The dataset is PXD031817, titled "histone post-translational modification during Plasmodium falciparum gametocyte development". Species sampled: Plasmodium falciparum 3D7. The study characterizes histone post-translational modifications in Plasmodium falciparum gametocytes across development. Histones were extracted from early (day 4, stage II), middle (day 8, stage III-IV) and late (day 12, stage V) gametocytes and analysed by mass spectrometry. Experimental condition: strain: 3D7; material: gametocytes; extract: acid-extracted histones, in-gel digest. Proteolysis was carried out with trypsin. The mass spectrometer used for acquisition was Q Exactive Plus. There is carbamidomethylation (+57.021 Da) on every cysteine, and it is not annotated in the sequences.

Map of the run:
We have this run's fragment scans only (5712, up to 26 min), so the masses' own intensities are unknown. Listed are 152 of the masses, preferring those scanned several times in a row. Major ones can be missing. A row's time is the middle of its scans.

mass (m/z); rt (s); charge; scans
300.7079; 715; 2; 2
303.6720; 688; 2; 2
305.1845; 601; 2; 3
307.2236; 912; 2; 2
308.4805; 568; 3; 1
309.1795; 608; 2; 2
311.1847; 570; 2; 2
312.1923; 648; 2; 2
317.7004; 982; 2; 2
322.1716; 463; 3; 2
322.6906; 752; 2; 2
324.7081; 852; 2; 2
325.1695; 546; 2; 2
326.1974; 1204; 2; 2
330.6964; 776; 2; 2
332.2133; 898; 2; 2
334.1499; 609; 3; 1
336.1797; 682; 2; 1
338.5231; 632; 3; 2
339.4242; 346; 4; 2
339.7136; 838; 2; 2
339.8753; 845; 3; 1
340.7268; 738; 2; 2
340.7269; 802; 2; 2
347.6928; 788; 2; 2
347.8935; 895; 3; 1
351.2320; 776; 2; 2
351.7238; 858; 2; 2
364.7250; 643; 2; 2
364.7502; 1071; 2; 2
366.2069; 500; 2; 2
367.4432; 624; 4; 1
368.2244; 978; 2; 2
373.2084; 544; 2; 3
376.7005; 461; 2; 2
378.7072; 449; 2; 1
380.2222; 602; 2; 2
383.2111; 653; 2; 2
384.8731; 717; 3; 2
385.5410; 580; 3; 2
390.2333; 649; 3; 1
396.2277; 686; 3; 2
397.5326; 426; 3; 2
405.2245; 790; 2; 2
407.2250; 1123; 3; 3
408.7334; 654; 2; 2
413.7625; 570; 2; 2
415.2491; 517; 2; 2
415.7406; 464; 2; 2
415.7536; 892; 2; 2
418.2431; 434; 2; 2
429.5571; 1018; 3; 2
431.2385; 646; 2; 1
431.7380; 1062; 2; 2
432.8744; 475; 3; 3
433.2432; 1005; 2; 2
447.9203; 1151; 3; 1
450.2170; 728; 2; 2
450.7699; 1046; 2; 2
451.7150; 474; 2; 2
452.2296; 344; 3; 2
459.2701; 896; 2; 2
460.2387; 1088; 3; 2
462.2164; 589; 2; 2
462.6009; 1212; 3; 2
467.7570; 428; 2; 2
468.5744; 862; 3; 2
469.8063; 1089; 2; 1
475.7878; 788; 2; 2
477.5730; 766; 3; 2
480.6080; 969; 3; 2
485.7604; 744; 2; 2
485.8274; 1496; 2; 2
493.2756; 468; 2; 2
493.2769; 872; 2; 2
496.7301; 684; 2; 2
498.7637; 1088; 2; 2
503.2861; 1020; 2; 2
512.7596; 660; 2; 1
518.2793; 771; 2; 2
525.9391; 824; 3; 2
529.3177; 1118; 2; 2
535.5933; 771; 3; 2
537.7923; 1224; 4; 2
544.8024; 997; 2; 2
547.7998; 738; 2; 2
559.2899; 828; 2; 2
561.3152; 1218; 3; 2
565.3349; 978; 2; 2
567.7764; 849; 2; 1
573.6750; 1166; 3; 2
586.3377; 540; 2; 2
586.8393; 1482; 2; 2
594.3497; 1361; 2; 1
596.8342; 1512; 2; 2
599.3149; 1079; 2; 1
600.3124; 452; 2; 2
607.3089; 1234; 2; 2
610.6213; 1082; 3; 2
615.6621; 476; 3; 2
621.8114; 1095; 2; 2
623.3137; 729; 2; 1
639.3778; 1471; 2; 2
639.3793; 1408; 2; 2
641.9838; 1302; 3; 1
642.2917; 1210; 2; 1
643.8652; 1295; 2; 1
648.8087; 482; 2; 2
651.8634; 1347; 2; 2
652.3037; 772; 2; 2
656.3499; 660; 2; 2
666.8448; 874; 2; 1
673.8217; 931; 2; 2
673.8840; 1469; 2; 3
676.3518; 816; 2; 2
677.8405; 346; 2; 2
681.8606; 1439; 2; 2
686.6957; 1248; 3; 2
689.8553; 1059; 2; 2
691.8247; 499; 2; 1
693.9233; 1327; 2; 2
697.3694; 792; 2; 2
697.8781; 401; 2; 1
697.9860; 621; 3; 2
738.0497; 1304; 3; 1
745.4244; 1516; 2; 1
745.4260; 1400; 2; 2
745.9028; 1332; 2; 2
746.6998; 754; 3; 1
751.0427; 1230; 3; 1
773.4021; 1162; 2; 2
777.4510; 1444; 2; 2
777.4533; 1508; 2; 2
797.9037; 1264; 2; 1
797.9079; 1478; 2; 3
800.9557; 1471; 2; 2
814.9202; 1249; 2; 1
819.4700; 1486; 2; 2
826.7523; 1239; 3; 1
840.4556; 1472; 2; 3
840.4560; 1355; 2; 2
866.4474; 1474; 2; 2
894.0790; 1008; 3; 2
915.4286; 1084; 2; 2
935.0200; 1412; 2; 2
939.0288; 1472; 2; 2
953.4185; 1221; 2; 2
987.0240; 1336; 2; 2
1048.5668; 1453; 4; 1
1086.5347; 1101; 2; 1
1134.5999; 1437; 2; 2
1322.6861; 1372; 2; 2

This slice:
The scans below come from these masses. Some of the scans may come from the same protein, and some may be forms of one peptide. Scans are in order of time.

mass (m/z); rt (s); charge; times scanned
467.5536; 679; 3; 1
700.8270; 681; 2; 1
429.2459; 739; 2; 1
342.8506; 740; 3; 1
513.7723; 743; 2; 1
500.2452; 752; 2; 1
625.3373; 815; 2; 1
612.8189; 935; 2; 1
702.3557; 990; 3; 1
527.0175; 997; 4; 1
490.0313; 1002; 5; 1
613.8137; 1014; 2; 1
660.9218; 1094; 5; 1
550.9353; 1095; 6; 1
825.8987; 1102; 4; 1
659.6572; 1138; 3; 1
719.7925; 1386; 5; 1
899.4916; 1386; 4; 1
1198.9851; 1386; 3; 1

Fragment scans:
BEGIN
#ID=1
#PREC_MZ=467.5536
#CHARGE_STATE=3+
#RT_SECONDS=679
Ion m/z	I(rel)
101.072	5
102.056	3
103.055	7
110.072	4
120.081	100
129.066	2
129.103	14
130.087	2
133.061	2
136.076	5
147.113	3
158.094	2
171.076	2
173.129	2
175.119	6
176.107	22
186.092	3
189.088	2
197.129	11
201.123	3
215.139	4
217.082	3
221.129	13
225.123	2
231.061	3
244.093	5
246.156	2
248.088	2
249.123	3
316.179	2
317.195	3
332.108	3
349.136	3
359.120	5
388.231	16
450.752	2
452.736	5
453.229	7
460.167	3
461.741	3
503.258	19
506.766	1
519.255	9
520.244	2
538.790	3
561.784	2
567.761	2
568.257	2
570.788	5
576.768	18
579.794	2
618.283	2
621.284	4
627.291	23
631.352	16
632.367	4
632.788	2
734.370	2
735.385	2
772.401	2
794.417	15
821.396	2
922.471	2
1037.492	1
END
Suggested sequence: FTDDQYKDAAAR
How sure: 99%
Protein: Gamete antigen 27/25 (PF3D7_1302100, Q8IEU2)
Interpreted peaks: imm F at 120.081, y11^2 at 627.291, y5 at 503.258, y10^2 at 576.768, y4 at 388.231, y6 at 631.352, y7 at 794.417, a2 at 221.129, y9^2 at 519.255, y8-17^2 at 453.229, y1 at 175.119, DDQ internal at 359.120, imm Q at 101.072, y8-18^2 at 452.736, imm Y at 136.076, DQ internal at 244.093, TD internal at 217.082, y3 at 317.195, b2 at 249.123, TDD internal at 332.108, TDDQ internal at 460.167, y8^2 at 461.741, DD internal at 231.061, y11-18^2 at 618.283, TD-28 internal at 189.088, y2 at 246.156, y10-17^2 at 568.257, y8 at 922.471, y1-17 at 158.094, y10-18^2 at 567.761, y6^2 at 316.179

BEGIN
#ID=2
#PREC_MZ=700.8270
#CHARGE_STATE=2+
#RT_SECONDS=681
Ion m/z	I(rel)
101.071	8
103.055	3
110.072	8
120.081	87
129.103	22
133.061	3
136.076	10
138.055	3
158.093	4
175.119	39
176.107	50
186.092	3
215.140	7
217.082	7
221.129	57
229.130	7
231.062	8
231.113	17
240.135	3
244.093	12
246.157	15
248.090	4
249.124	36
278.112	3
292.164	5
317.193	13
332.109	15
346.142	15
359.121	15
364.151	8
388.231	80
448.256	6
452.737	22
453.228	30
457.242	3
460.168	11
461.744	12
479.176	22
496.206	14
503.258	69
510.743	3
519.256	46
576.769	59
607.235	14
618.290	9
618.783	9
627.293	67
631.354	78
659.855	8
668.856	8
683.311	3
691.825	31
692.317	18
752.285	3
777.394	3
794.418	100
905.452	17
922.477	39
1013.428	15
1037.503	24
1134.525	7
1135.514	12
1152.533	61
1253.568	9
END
The same neutral mass as scan 1, at another charge and at about the same time. The peaks in common include that scan's y5, y6, y7, y8, y8^2, y9^2, y10^2 and y11^2.
Suggested sequence: FTDDQYKDAAAR
How sure: 99%
Protein: Gamete antigen 27/25 (PF3D7_1302100, Q8IEU2)
Interpreted peaks: y7 at 794.418, imm F at 120.081, y4 at 388.231, y6 at 631.354, y5 at 503.258, y11^2 at 627.293, y10 at 1152.533, y10^2 at 576.769, a2 at 221.129, y9^2 at 519.256, y8 at 922.477, y1 at 175.119, b2 at 249.124, parent-18^2 at 691.825, y8-17^2 at 453.228, y9 at 1037.503, b4 at 479.176, y8-18^2 at 452.737, parent-17^2 at 692.317, y8-17 at 905.452, b2-18 at 231.113, b8 at 1013.428, TDD internal at 332.109, b3-18 at 346.142, y2 at 246.157, DDQ internal at 359.121, b5 at 607.235, y3 at 317.193, y10-17 at 1135.514, y8^2 at 461.744, DQ internal at 244.093, TDDQ internal at 460.168, imm Y at 136.076, y11 at 1253.568, y11-18^2 at 618.290, y11-17^2 at 618.783, b3 at 364.151, DD internal at 231.062, imm Q at 101.071, y2-17 at 229.130, TD internal at 217.082, y10-18 at 1134.525, YK internal at 292.164, y1-17 at 158.093, b6-18 at 752.285, y7-17 at 777.394, y9-17^2 at 510.743

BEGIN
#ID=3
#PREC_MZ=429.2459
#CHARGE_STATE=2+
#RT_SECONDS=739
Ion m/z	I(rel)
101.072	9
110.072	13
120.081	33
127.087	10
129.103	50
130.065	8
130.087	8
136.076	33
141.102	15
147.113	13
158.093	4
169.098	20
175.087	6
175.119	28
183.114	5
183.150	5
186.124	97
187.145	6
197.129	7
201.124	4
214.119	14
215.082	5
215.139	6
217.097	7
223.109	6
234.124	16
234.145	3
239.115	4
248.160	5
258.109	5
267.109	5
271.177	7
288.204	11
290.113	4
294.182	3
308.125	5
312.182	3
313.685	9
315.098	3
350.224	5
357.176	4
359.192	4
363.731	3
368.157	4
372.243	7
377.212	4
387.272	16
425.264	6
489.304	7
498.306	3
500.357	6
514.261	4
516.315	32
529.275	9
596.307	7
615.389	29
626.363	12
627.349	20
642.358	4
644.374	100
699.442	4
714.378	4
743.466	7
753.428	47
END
Suggested sequence: NVQEVLR
How sure: 99%
Protein: Thioredoxin peroxidase 2 (tpx2, Q9BKL4)
Interpreted peaks: y5 at 644.374, a2 at 186.124, y4 at 516.315, y1 at 175.119, y5-17 at 627.349, y3 at 387.272, b2 at 214.119, y5-18 at 626.363, y2 at 288.204, y5-18^2 at 313.685, imm Q at 101.072, y2-17 at 271.177, QE internal at 258.109, VQE internal at 357.176, y1-17 at 158.093, y4-18 at 498.306

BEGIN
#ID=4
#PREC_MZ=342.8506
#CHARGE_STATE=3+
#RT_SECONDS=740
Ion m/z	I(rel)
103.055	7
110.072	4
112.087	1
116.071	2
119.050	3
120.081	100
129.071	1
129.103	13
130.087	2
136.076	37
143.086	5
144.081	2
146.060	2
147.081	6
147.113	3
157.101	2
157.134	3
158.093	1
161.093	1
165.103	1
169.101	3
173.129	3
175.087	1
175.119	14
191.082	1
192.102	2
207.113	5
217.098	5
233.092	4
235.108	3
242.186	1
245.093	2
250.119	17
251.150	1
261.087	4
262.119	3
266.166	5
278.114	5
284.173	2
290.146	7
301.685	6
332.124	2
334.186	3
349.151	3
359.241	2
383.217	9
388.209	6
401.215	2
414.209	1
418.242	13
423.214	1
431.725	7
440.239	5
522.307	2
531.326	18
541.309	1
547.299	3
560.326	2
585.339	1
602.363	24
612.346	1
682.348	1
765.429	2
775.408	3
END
Suggested sequence: FNYALKDR
How sure: 99%
Protein: Gamete antigen 27/25 (PF3D7_1302100, Q8IEU2)
Interpreted peaks: imm F at 120.081, imm Y at 136.076, y5 at 602.363, y4 at 531.326, NY-28 internal at 250.119, y1 at 175.119, y3 at 418.242, y6^2 at 383.217, y7-17^2 at 431.725, y2 at 290.146, y5^2 at 301.685, y7^2 at 440.239, y4^2 at 266.166, NY internal at 278.114, YA-28 internal at 207.113, NYA internal at 349.151, YA internal at 235.108, b2 at 262.119, y6 at 765.429, b2-17 at 245.093, y3-17 at 401.215, y1-17 at 158.093, y5-17 at 585.339, imm R-17 at 112.087, LK internal at 242.186

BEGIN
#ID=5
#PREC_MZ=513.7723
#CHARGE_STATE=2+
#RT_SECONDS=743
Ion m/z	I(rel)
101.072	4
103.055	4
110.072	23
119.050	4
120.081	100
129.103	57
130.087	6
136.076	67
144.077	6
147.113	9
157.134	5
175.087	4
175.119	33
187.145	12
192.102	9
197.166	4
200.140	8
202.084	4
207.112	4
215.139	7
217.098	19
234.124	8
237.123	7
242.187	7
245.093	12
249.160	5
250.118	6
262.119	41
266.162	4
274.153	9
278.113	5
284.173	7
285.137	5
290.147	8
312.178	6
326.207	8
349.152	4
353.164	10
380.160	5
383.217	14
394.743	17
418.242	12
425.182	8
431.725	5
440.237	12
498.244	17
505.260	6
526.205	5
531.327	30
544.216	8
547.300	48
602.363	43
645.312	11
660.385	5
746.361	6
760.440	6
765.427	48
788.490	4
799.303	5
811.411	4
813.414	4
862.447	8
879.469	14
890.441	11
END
The same neutral mass as scan 4, at another charge and at about the same time. Shared peaks include scan 4's y1, y2, y3, y4, y5, y6, y6^2 and y7^2.
Suggested sequence: FNYALKDR
How sure: 99%
Protein: Gamete antigen 27/25 (PF3D7_1302100, Q8IEU2)
Interpreted peaks: imm F at 120.081, imm Y at 136.076, y6 at 765.427, y5 at 602.363, b2 at 262.119, y1 at 175.119, y4 at 531.327, y7 at 879.469, y6^2 at 383.217, y3 at 418.242, y7^2 at 440.237, b2-17 at 245.093, y7-17 at 862.447, b3 at 425.182, a2 at 234.124, y2 at 290.147, LK internal at 242.187, NY-28 internal at 250.118, parent-17^2 at 505.260, NY internal at 278.113, y7-17^2 at 431.725, NYA internal at 349.152

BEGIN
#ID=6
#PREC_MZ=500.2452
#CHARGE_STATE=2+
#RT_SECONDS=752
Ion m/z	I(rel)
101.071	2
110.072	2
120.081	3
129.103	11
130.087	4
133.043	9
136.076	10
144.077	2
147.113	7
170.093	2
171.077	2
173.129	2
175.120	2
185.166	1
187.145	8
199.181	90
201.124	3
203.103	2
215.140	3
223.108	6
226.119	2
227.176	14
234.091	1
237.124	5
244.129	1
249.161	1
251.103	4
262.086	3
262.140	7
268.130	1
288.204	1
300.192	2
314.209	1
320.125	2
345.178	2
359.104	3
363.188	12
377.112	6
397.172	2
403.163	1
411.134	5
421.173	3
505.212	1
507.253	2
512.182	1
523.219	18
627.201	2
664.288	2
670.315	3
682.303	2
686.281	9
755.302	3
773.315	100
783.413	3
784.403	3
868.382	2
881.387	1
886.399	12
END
Suggested sequence: LISYCTDK
How sure: 99%
Protein: Gamete antigen 27/25 (PF3D7_1302100, Q8IEU2)
Interpreted peaks: y6 at 773.315, a2 at 199.181, y4 at 523.219, b2 at 227.176, y7 at 886.399, y3 at 363.188, y1-18 at 129.103, imm Y at 136.076, imm C(cam) at 133.043, y5 at 686.281, y2 at 262.140, y1 at 147.113, SY-28 internal at 223.108, CTD internal at 377.112, SYC internal at 411.134, SY internal at 251.103, y1-17 at 130.087, y6-18 at 755.302, CTD-18 internal at 359.104, IS internal at 201.124, CT internal at 262.086, y7-18 at 868.382, IS-28 internal at 173.129, y3-18 at 345.178, b3 at 314.209, y4-18 at 505.212, y2-18 at 244.129, SYCT internal at 512.182, CT-28 internal at 234.091

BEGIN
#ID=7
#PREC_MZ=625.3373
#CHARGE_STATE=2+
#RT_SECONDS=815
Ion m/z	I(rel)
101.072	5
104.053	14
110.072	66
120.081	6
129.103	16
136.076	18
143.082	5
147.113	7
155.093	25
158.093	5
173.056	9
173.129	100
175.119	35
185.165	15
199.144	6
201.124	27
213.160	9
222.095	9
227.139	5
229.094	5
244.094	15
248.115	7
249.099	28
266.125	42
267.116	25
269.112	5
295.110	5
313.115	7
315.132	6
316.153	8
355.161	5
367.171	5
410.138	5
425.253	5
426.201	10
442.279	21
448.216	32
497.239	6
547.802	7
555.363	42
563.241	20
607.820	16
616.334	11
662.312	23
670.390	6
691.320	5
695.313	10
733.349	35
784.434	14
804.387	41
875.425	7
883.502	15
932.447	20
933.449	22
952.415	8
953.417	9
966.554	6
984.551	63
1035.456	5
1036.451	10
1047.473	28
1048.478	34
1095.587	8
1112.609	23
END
Suggested sequence: HQTVNDLPIGR
How sure: 99%
Protein: Thioredoxin peroxidase 2 (tpx2, Q9BKL4)
Interpreted peaks: imm H at 110.072, y9 at 984.551, y5 at 555.363, b2 at 266.125, y1 at 175.119, b2-17 at 249.099, y10 at 1112.609, y4 at 442.279, y8 at 883.502, y7 at 784.434, parent-18^2 at 616.334, b6 at 695.313, y10-17 at 1095.587, b2-18 at 248.115, y10-18^2 at 547.802, y6 at 670.390, y4-17 at 425.253, y1-17 at 158.093, imm Q at 101.072, b3 at 367.171
Likely co-fragmented peptide: SLDGAAAVDSADR/2 at m/z 624.30, with b2 at 201.124, b3 at 316.153, y4 at 448.216, y5 at 563.241, y6 at 662.312, y7 at 733.349, y8 at 804.387, y9 at 875.425, y10 at 932.447, y11 at 1047.473

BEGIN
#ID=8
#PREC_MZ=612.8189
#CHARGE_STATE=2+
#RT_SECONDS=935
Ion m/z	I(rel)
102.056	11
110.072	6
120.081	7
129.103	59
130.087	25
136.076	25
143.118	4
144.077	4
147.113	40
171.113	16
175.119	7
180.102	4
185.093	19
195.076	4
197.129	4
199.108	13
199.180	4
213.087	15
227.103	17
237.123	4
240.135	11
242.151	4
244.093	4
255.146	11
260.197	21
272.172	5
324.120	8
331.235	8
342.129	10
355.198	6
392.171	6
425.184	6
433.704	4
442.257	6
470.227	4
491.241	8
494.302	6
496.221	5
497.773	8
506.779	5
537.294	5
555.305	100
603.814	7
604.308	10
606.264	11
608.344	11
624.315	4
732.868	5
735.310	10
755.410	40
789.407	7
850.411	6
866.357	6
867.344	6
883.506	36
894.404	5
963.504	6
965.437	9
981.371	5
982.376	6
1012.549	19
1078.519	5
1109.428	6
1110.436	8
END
Suggested sequence: DPEKFNYALK
How sure: 99%
Protein: Gamete antigen 27/25 (PF3D7_1302100, Q8IEU2)
Interpreted peaks: y9^2 at 555.305, y1-18 at 129.103, y1 at 147.113, y6 at 755.410, y7 at 883.506, imm Y at 136.076, y1-17 at 130.087, y2 at 260.197, y8 at 1012.549, a2 at 185.093, PE internal at 227.103, b2 at 213.087, PE-28 internal at 199.108, y5 at 608.344, imm E at 102.056, b3 at 342.129, parent-17^2 at 604.308, b8 at 965.437, y3 at 331.235, b3-18 at 324.120, y8-18^2 at 497.773, imm F at 120.081, parent-18^2 at 603.814, y4 at 494.302, y7^2 at 442.257, PEK internal at 355.198, FNY internal at 425.184, FNYA internal at 496.221, b9 at 1078.519, b7 at 894.404, y8^2 at 506.779, b2-18 at 195.076, b4 at 470.227

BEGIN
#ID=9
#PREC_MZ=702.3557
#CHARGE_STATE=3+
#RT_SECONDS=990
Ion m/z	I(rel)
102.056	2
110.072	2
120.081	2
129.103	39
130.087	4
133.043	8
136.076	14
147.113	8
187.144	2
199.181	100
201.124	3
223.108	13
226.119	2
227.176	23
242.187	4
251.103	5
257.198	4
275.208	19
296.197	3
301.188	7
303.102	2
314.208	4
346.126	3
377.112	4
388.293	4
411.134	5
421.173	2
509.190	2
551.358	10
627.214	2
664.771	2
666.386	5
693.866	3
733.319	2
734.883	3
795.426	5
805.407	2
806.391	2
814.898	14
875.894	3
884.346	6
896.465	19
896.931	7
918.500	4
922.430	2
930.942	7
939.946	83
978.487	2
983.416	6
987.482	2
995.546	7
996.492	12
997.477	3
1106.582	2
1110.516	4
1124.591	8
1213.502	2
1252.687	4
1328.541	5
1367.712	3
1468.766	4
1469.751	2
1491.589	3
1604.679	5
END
Against scan 6, this peptide measures about 1105.57 Da heavier. The peaks in common include that scan's b2, b3 and y1. Shifted by that mass: scan 6's y2 to 1367.712 (y11 here), y3 to 1468.766 (y12 here).
Suggested sequence: LISYCTDKEVTEDYIKK
How sure: 99%
Protein: Gamete antigen 27/25 (PF3D7_1302100, Q8IEU2)
Interpreted peaks: a2 at 199.181, y15^2 at 939.946, y1-18 at 129.103, b2 at 227.176, y2 at 275.208, y7 at 896.465, y13^2 at 814.898, imm Y at 136.076, SY-28 internal at 223.108, y16^2 at 996.492, y4 at 551.358, y1 at 147.113, y9 at 1124.591, imm C(cam) at 133.043, y15-18^2 at 930.942, y8 at 995.546, SY internal at 251.103, y6 at 795.426, SYC internal at 411.134, y5 at 666.386, y10 at 1252.687, b3 at 314.208, y1-17 at 130.087, y12 at 1468.766, CTD internal at 377.112, IK internal at 242.187, y3 at 388.293, y2-18 at 257.198, b9 at 1110.516, IS internal at 201.124, b3-18 at 296.197, TED internal at 346.126, y11 at 1367.712, y12^2 at 734.883, y16-18^2 at 987.482, y13-17^2 at 806.391, TEDY internal at 509.190, imm E at 102.056, y9-18 at 1106.582

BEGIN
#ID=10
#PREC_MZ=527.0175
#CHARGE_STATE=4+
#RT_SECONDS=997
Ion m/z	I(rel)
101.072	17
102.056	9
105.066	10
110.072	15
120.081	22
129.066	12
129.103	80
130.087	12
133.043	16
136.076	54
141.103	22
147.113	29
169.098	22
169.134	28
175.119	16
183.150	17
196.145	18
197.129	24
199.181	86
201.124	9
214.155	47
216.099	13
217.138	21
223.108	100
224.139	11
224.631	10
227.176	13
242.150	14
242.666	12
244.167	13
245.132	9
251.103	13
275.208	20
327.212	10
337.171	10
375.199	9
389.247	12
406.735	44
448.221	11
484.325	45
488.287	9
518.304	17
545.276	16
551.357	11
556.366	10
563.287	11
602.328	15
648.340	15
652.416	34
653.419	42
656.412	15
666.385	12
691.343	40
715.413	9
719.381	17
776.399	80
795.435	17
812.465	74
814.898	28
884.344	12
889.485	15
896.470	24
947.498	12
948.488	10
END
The same neutral mass as scan 9, at another charge and at about the same time. Shared peaks include that scan's b2, y1, y2, y4, y5, y6, y7 and y13^2.
Suggested sequence: LISYCTDKEVTEDYIKK
How sure: 99%
Protein: Gamete antigen 27/25 (PF3D7_1302100, Q8IEU2)
Interpreted peaks: a2 at 199.181, y1-18 at 129.103, imm Y at 136.076, y1 at 147.113, y13^2 at 814.898, y7 at 896.470, y2 at 275.208, y6 at 795.435, imm C(cam) at 133.043, b2 at 227.176, y5 at 666.385, y1-17 at 130.087, y4 at 551.357, imm E at 102.056

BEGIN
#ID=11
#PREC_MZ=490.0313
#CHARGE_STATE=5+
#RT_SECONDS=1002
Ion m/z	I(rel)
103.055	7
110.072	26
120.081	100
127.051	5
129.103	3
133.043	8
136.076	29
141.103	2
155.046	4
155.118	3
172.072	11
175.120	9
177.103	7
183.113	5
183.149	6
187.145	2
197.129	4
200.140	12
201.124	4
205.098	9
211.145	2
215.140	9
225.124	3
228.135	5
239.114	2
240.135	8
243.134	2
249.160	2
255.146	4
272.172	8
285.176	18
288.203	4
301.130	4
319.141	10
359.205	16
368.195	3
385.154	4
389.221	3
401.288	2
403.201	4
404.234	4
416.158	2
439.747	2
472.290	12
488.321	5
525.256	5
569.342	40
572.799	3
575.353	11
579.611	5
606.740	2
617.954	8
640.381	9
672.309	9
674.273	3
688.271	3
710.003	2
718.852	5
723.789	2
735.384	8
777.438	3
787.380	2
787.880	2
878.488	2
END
Suggested sequence: FGNIYDYHYEHETHAPLSPR
How sure: 99%
Protein: Gamete antigen 27/25 (PF3D7_1302100, Q8IEU2)
Interpreted peaks: imm F at 120.081, y5 at 569.342, imm Y at 136.076, imm H at 110.072, y5^2 at 285.176, y3 at 359.205, y4 at 472.290, GN internal at 172.072, b3 at 319.141, y1 at 175.120, b2 at 205.098, y6 at 640.381, y16^3 at 672.309, y15^3 at 617.954, y2 at 272.172, a2 at 177.103, PL-28 internal at 183.149, y13^3 at 525.256, LS-18 internal at 183.113, y14^3 at 579.611, y12^2 at 718.852, y4-17^2 at 228.135, LS internal at 201.124, y2-17 at 255.146, b3-18 at 301.130, y7^2 at 389.221, y7 at 777.438, y10^2 at 572.799, y13^2 M+1 at 787.880, y8^2 at 439.747, TH internal at 239.114, y8 at 878.488, y13^2 at 787.380, DYH internal at 416.158, PL internal at 211.145, y17^3 at 710.003

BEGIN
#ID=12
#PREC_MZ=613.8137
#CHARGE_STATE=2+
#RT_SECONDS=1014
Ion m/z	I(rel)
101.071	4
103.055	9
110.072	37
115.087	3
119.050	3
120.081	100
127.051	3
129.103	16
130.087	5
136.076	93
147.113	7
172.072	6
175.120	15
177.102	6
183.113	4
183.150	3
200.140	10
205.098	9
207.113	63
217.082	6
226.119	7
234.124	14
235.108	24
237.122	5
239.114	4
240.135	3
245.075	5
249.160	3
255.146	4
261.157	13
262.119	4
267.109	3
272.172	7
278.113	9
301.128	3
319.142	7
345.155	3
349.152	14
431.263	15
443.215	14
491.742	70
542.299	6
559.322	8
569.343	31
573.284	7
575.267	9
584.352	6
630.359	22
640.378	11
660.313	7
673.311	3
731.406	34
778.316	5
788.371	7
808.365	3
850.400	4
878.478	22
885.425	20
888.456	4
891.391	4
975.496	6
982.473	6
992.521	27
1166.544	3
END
Suggested sequence: AYNFTAQGLNK
How sure: 99%
Protein: Thioredoxin peroxidase 2 (tpx2, Q9BKL4)
Interpreted peaks: imm F at 120.081, imm Y at 136.076, a2 at 207.113, y7 at 731.406, y9 at 992.521, b2 at 235.108, y8 at 878.478, y6 at 630.359, y1-18 at 129.103, y4 at 431.263, b3 at 349.152, NF-28 internal at 234.124, y2 at 261.157, YN internal at 278.113, y5 at 559.322, y1 at 147.113, y9-17 at 975.496, y5-17 at 542.299, y1-17 at 130.087, NF internal at 262.119, imm Q at 101.071

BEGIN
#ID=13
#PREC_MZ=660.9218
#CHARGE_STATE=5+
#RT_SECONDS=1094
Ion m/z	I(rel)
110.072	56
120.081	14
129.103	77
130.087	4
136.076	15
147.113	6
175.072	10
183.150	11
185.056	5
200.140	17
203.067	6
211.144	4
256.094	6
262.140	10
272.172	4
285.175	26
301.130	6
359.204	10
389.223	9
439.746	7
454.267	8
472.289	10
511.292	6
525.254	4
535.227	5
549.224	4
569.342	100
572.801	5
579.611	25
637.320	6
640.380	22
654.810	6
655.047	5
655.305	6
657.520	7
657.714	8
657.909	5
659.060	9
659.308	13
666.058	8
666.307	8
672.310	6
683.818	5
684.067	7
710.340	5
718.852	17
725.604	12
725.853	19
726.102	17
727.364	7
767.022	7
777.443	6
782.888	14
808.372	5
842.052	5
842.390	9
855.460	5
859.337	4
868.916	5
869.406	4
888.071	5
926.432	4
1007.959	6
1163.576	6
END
Compared with scan 11, this peptide measures about 854.45 Da heavier. The peaks in common include scan 11's y7, y7^2, y8^2, y10^2, y12^2, y13^3, y14^3 and y16^3.
Suggested sequence: DSAKPLDKFGNIYDYHYEHETHAPLSPR
How sure: 99%
Protein: Gamete antigen 27/25 (PF3D7_1302100, Q8IEU2)
Interpreted peaks: y5 at 569.342, imm H at 110.072, y5^2 at 285.175, y14^3 at 579.611, y6 at 640.380, AK internal at 200.140, y12^2 at 718.852, imm Y at 136.076, b14^2 at 782.888, imm F at 120.081, PL-28 internal at 183.150, y3 at 359.204, y4 at 472.289, a2 at 175.072, y7^2 at 389.223, b21^3 M+1 at 842.390, KPLD internal at 454.267, parent-17^5 at 657.520, y19^3 at 767.022, y8^2 at 439.746, b7 at 727.364, YH internal at 301.130, y11^2 at 637.320, b3-18 at 256.094, y16^3 at 672.310, b2 at 203.067, y16^2 at 1007.959, y7 at 777.443, b20^3 at 808.372, y10^2 at 572.801, b2-18 at 185.056, b7-17 at 710.340, y14^2 at 868.916, b21^3 at 842.052, b8 at 855.460, y15^2 at 926.432, PL internal at 211.144, y2 at 272.172, y13^3 at 525.254

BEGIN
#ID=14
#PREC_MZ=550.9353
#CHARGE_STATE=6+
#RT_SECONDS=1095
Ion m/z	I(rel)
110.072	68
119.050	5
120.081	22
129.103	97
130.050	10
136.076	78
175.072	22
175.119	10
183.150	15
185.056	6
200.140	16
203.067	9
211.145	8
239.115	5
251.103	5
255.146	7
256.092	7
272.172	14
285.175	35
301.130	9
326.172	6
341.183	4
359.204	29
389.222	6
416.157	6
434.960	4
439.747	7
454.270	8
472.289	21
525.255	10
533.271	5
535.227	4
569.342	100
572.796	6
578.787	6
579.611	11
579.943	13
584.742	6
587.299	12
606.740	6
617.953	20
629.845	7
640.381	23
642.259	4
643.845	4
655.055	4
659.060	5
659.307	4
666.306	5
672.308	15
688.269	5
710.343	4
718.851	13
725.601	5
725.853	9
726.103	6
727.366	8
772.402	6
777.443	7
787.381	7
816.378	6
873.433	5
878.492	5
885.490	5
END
The same neutral mass as scan 13, at another charge and at about the same time. The peaks in common include scan 13's y7, y7^2, y8^2, y10^2, y12^2, y13^3, y14^3 and y16^3.
Suggested sequence: DSAKPLDKFGNIYDYHYEHETHAPLSPR
How sure: 99%
Protein: Gamete antigen 27/25 (PF3D7_1302100, Q8IEU2)
Interpreted peaks: y5 at 569.342, imm Y at 136.076, imm H at 110.072, y5^2 at 285.175, y3 at 359.204, y6 at 640.381, imm F at 120.081, a2 at 175.072, y4 at 472.289, y15^3 at 617.953, AK internal at 200.140, y16^3 at 672.308, PL-28 internal at 183.150, y2 at 272.172, y14^3 M+1 at 579.943, y12^2 at 718.851, b11^2 at 587.299, y14^3 at 579.611, y1 at 175.119, y13^3 at 525.255, YH internal at 301.130, b2 at 203.067, b7 at 727.366, PL internal at 211.145, KPLD internal at 454.270, y2-17 at 255.146, y7 at 777.443, b3-18 at 256.092, y8^2 at 439.747, y13^2 at 787.381, y7^2 at 389.222, b11-17^2 at 578.787, b2-18 at 185.056, y10^2 at 572.796, PLD internal at 326.172, DYH internal at 416.157, y8 at 878.492, TH internal at 239.115, b12^2 at 643.845, b7-17 at 710.343

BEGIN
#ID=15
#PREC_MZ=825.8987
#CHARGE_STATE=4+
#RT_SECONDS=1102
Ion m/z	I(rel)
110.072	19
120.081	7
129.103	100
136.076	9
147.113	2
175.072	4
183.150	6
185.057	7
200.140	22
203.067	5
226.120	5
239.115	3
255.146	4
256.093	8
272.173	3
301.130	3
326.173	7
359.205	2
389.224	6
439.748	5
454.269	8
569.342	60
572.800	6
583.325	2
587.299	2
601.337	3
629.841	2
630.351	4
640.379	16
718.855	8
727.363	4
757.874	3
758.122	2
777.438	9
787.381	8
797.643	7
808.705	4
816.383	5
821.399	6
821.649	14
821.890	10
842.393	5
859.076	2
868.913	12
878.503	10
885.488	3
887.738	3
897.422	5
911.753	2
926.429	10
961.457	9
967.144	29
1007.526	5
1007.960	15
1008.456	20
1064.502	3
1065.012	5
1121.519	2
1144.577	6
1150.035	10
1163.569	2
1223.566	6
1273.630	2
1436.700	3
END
Same neutral mass as scan 14, at another charge and at about the same time. Recurring here: scan 14's y5, y6, y7, y7^2, y8^2, y10^2, y12^2 and y13^2.
Suggested sequence: DSAKPLDKFGNIYDYHYEHETHAPLSPR
How sure: 99%
Protein: Gamete antigen 27/25 (PF3D7_1302100, Q8IEU2)
Interpreted peaks: y5 at 569.342, y24^3 at 967.144, AK internal at 200.140, y16^2 M+1 at 1008.456, imm H at 110.072, y6 at 640.379, y16^2 at 1007.960, parent-17^4 at 821.649, y14^2 at 868.913, y15^2 at 926.429, y19^2 at 1150.035, y7 at 777.438, imm Y at 136.076, y12^2 at 718.855, b3-18 at 256.093, KPLD internal at 454.269, y13^2 at 787.381, imm F at 120.081, PLD internal at 326.173, b2-18 at 185.057, parent-18^4 at 821.399, y7^2 at 389.224, y10 at 1144.577, y20^2 at 1223.566, y10^2 at 572.800, y9 at 1007.526, y8^2 at 439.748, b2 at 203.067, y17^2 M+1 at 1065.012, a2 at 175.072, b7 at 727.363, y2-17 at 255.146, y2 at 272.173, b22^3 at 887.738, YH internal at 301.130, PLDKF internal at 601.337, y12 at 1436.700, y17^2 at 1064.502, TH internal at 239.115, y18^2 at 1121.519, y11 at 1273.630, y3 at 359.205, b11^2 at 587.299

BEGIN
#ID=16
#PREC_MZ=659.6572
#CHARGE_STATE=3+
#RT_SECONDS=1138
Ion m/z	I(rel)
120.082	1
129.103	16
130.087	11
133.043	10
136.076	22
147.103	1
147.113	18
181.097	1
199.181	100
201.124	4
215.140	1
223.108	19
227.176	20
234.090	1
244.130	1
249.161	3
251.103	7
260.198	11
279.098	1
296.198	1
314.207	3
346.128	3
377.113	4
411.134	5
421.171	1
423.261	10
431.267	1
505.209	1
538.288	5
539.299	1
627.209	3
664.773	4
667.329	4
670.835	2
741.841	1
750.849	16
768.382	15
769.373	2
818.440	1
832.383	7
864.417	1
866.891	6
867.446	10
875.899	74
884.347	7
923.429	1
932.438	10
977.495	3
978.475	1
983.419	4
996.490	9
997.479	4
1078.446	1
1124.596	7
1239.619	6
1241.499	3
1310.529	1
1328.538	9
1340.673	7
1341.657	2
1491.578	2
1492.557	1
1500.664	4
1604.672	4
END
Against scan 10, the neutral mass is about 128.09 Da lighter. Recurring here: scan 10's b2 and y1. Moved by the same mass, divided by the ion's charge: scan 10's y4 to 423.261 (y3 here), y5 to 538.288 (y4 here), y6 to 667.329 (y5 here), y7 to 768.382 (y6 here), y13^2 to 750.849 (y12^2 here).
Suggested sequence: LISYCTDKEVTEDYIK
How sure: 99%
Protein: Gamete antigen 27/25 (PF3D7_1302100, Q8IEU2)
Interpreted peaks: a2 at 199.181, y14^2 at 875.899, imm Y at 136.076, b2 at 227.176, SY-28 internal at 223.108, y1 at 147.113, y12^2 at 750.849, y1-18 at 129.103, y6 at 768.382, y1-17 at 130.087, y2 at 260.198, y3 at 423.261, imm C(cam) at 133.043, y15^2 at 932.438, y7 at 867.446, y8 at 996.490, y11 at 1340.673, y13^2 at 832.383, y9 at 1124.596, SY internal at 251.103, y10 at 1239.619, y14-18^2 at 866.891, SYC internal at 411.134, y4 at 538.288, y5 at 667.329, IS internal at 201.124, CTD internal at 377.113, TED internal at 346.128, b3 at 314.207, y11^2 at 670.835, DY internal at 279.098, CTDK internal at 505.209, y12-18^2 at 741.841, y8-18 at 978.475, y15-18^2 at 923.429, DK internal at 244.130, b3-18 at 296.198

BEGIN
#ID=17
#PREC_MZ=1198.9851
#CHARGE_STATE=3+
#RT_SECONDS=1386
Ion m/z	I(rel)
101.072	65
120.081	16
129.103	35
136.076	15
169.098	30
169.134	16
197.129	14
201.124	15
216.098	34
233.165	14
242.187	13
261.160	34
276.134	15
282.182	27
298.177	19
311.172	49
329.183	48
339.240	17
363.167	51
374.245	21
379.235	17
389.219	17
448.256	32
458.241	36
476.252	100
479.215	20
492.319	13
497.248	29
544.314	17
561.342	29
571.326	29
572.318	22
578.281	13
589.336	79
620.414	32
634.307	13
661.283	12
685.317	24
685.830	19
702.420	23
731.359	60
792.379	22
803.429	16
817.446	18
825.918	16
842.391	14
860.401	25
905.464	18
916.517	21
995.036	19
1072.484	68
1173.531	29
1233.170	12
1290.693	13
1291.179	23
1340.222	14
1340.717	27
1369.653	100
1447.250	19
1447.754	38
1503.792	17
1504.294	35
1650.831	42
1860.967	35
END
Suggested sequence: ISQFLIDVVDSYIIKPIPALPVTPDEPHHNNI
How sure: 99%
Protein: Gamete antigen 27/25 (PF3D7_1302100, Q8IEU2)
Interpreted peaks: b4 at 476.252, y12 at 1369.653, b5 at 589.336, y9 at 1072.484, imm Q at 101.072, y6 at 731.359, SQF internal at 363.167, b3-18 at 311.172, b3 at 329.183, y15 at 1650.831, y26^2 M+1 at 1447.754, b4-18 at 458.241, y17 at 1860.967, y27^2 M+1 at 1504.294, FL internal at 261.160, SQ internal at 216.098, a4 at 448.256, PA internal at 169.098, y4 at 497.248, b5-18 at 571.326, y10 at 1173.531, a5 at 561.342, y24^2 M+1 at 1340.717, IPA internal at 282.182, y7 at 860.401, b6 at 702.420, b8 at 916.517, FLI internal at 374.245, y8-18^2 at 479.215, y26^2 at 1447.250, y18^2 at 995.036, PVT internal at 298.177, b7 at 817.446, PIPA internal at 379.235, IKP internal at 339.240, y27^2 at 1503.792, QFL internal at 389.219, imm F at 120.081, y15^2 at 825.918, PV-28 internal at 169.134, QF internal at 276.134, imm Y at 136.076, b2 at 201.124, y24^2 at 1340.222, FL-28 internal at 233.165, y7-18 at 842.391, PV internal at 197.129, IK internal at 242.187, PIPAL internal at 492.319, y5 at 634.307, y22^2 at 1233.170

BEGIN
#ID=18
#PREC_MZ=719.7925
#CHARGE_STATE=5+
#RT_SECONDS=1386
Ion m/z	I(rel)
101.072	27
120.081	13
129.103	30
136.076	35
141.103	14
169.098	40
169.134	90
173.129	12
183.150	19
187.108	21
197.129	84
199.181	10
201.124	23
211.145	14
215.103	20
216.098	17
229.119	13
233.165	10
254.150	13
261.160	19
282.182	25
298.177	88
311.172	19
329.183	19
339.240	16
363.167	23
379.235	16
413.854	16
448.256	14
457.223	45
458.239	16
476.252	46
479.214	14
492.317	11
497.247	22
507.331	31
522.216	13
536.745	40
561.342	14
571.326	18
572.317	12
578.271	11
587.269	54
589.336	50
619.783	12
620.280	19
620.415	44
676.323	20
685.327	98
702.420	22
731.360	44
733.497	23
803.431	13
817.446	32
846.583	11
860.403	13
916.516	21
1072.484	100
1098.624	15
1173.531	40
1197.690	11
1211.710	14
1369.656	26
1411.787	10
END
Same neutral mass as scan 17, in a different charge state and at about the same time. The peaks in common include that scan's b7, b8, y4, y6, y7, y9, y10 and y12.
Suggested sequence: ISQFLIDVVDSYIIKPIPALPVTPDEPHHNNI
How sure: 90%
Protein: Gamete antigen 27/25 (PF3D7_1302100, Q8IEU2)
Interpreted peaks: y9 at 1072.484, y12^2 at 685.327, PV-28 internal at 169.134, PVT internal at 298.177, PV internal at 197.129, y10^2 at 587.269, b5 at 589.336, b4 at 476.252, y12^3 at 457.223, y6 at 731.360, PA internal at 169.098, y9^2 at 536.745, y10 at 1173.531, imm Y at 136.076, b7 at 817.446, imm Q at 101.072, y12 at 1369.656, IPA internal at 282.182, SQF internal at 363.167, b2 at 201.124, b6 at 702.420, y4 at 497.247, DV-28 internal at 187.108, b8 at 916.516, DV internal at 215.103, y12-18^2 at 676.323, b3 at 329.183, b3-18 at 311.172, FL internal at 261.160, PI-28 internal at 183.150, b5-18 at 571.326, SQ internal at 216.098, IKP internal at 339.240, PIPA internal at 379.235, b4-18 at 458.239, b22^2 at 1211.710, a5 at 561.342, a4 at 448.256, y8-18^2 at 479.214, PI internal at 211.145, PA-28 internal at 141.103, y2-17 at 229.119, imm F at 120.081, y7 at 860.403, a2 at 173.129, PIPAL internal at 492.317, FL-28 internal at 233.165

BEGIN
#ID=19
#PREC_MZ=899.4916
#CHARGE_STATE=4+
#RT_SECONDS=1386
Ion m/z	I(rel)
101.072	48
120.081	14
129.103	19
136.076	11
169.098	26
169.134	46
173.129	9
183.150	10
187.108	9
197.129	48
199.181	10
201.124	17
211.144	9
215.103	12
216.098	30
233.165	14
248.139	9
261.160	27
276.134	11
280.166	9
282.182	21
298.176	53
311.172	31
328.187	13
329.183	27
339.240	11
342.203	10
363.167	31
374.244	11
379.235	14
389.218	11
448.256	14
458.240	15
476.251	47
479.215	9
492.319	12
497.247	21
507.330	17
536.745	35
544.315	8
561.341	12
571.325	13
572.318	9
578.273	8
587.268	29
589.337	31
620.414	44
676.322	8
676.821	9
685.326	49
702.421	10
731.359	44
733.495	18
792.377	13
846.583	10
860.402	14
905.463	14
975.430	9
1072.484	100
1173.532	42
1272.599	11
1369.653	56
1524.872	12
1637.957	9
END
The same neutral mass as scan 17, at another charge and at about the same time. The peaks in common include that scan's b5, b6, y4, y6, y7, y9, y10 and y12.
Suggested sequence: ISQFLIDVVDSYIIKPIPALPVTPDEPHHNNI
How sure: 90%
Protein: Gamete antigen 27/25 (PF3D7_1302100, Q8IEU2)
Interpreted peaks: y9 at 1072.484, y12 at 1369.653, PVT internal at 298.176, y12^2 at 685.326, imm Q at 101.072, PV internal at 197.129, b4 at 476.251, PV-28 internal at 169.134, y6 at 731.359, y10 at 1173.532, y9^2 at 536.745, SQF internal at 363.167, b5 at 589.337, b3-18 at 311.172, SQ internal at 216.098, y10^2 at 587.268, b3 at 329.183, FL internal at 261.160, PA internal at 169.098, y4 at 497.247, IPA internal at 282.182, b2 at 201.124, b4-18 at 458.240, a4 at 448.256, PIPA internal at 379.235, y7 at 860.402, FL-28 internal at 233.165, imm F at 120.081, b5-18 at 571.325, IDV internal at 328.187, DV internal at 215.103, a5 at 561.341, PIPAL internal at 492.319, QF internal at 276.134, y11 at 1272.599, imm Y at 136.076, IKP internal at 339.240, FLI internal at 374.244, QFL internal at 389.218, b6 at 702.421, PI-28 internal at 183.150, LID internal at 342.203, y8-18^2 at 479.215, y8 at 975.430, QF-28 internal at 248.139, a2 at 173.129, PI internal at 211.144, y12-17^2 at 676.821, PVT-18 internal at 280.166, DV-28 internal at 187.108, y12-18^2 at 676.322

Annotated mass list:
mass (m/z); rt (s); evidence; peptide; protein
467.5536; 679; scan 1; FTDDQYKDAAAR; Gamete antigen 27/25 (Q8IEU2)
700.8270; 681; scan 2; FTDDQYKDAAAR; Gamete antigen 27/25 (Q8IEU2)
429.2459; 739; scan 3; NVQEVLR; tpx2
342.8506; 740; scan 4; FNYALKDR; Gamete antigen 27/25 (Q8IEU2)
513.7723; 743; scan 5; FNYALKDR; Gamete antigen 27/25 (Q8IEU2)
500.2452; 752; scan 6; LISYCTDK; Gamete antigen 27/25 (Q8IEU2)
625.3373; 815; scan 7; HQTVNDLPIGR; tpx2
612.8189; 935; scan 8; DPEKFNYALK; Gamete antigen 27/25 (Q8IEU2)
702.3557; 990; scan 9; LISYCTDKEVTEDYIKK; Gamete antigen 27/25 (Q8IEU2)
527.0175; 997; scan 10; LISYCTDKEVTEDYIKK; Gamete antigen 27/25 (Q8IEU2)
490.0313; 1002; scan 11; FGNIYDYHYEHETHAPLSPR; Gamete antigen 27/25 (Q8IEU2)
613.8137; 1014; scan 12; AYNFTAQGLNK; tpx2
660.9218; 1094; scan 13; DSAKPLDKFGNIYDYHYEHETHAPLSPR; Gamete antigen 27/25 (Q8IEU2)
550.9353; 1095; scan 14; DSAKPLDKFGNIYDYHYEHETHAPLSPR; Gamete antigen 27/25 (Q8IEU2)
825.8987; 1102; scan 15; DSAKPLDKFGNIYDYHYEHETHAPLSPR; Gamete antigen 27/25 (Q8IEU2)
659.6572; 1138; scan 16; LISYCTDKEVTEDYIK; Gamete antigen 27/25 (Q8IEU2)
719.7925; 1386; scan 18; ISQFLIDVVDSYIIKPIPALPVTPDEPHHNNI; Gamete antigen 27/25 (Q8IEU2)
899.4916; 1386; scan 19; ISQFLIDVVDSYIIKPIPALPVTPDEPHHNNI; Gamete antigen 27/25 (Q8IEU2)
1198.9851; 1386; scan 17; ISQFLIDVVDSYIIKPIPALPVTPDEPHHNNI; Gamete antigen 27/25 (Q8IEU2)

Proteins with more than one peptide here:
- Scans 1, 2, 4, 5, 6, 8, 9, 10, 11, 13, 14, 15, 16, 17, 18 and 19: 9 peptides of Gamete antigen 27/25 (PF3D7_1302100, Q8IEU2). These scans cover residues 7-34, 59-70, 105-121 and 174-217 of its 217 residues.
- Scans 3, 7 and 12: 3 peptides of Thioredoxin peroxidase 2 (tpx2, Q9BKL4). These scans cover residues 26-36 and 155-172 of its 216 residues.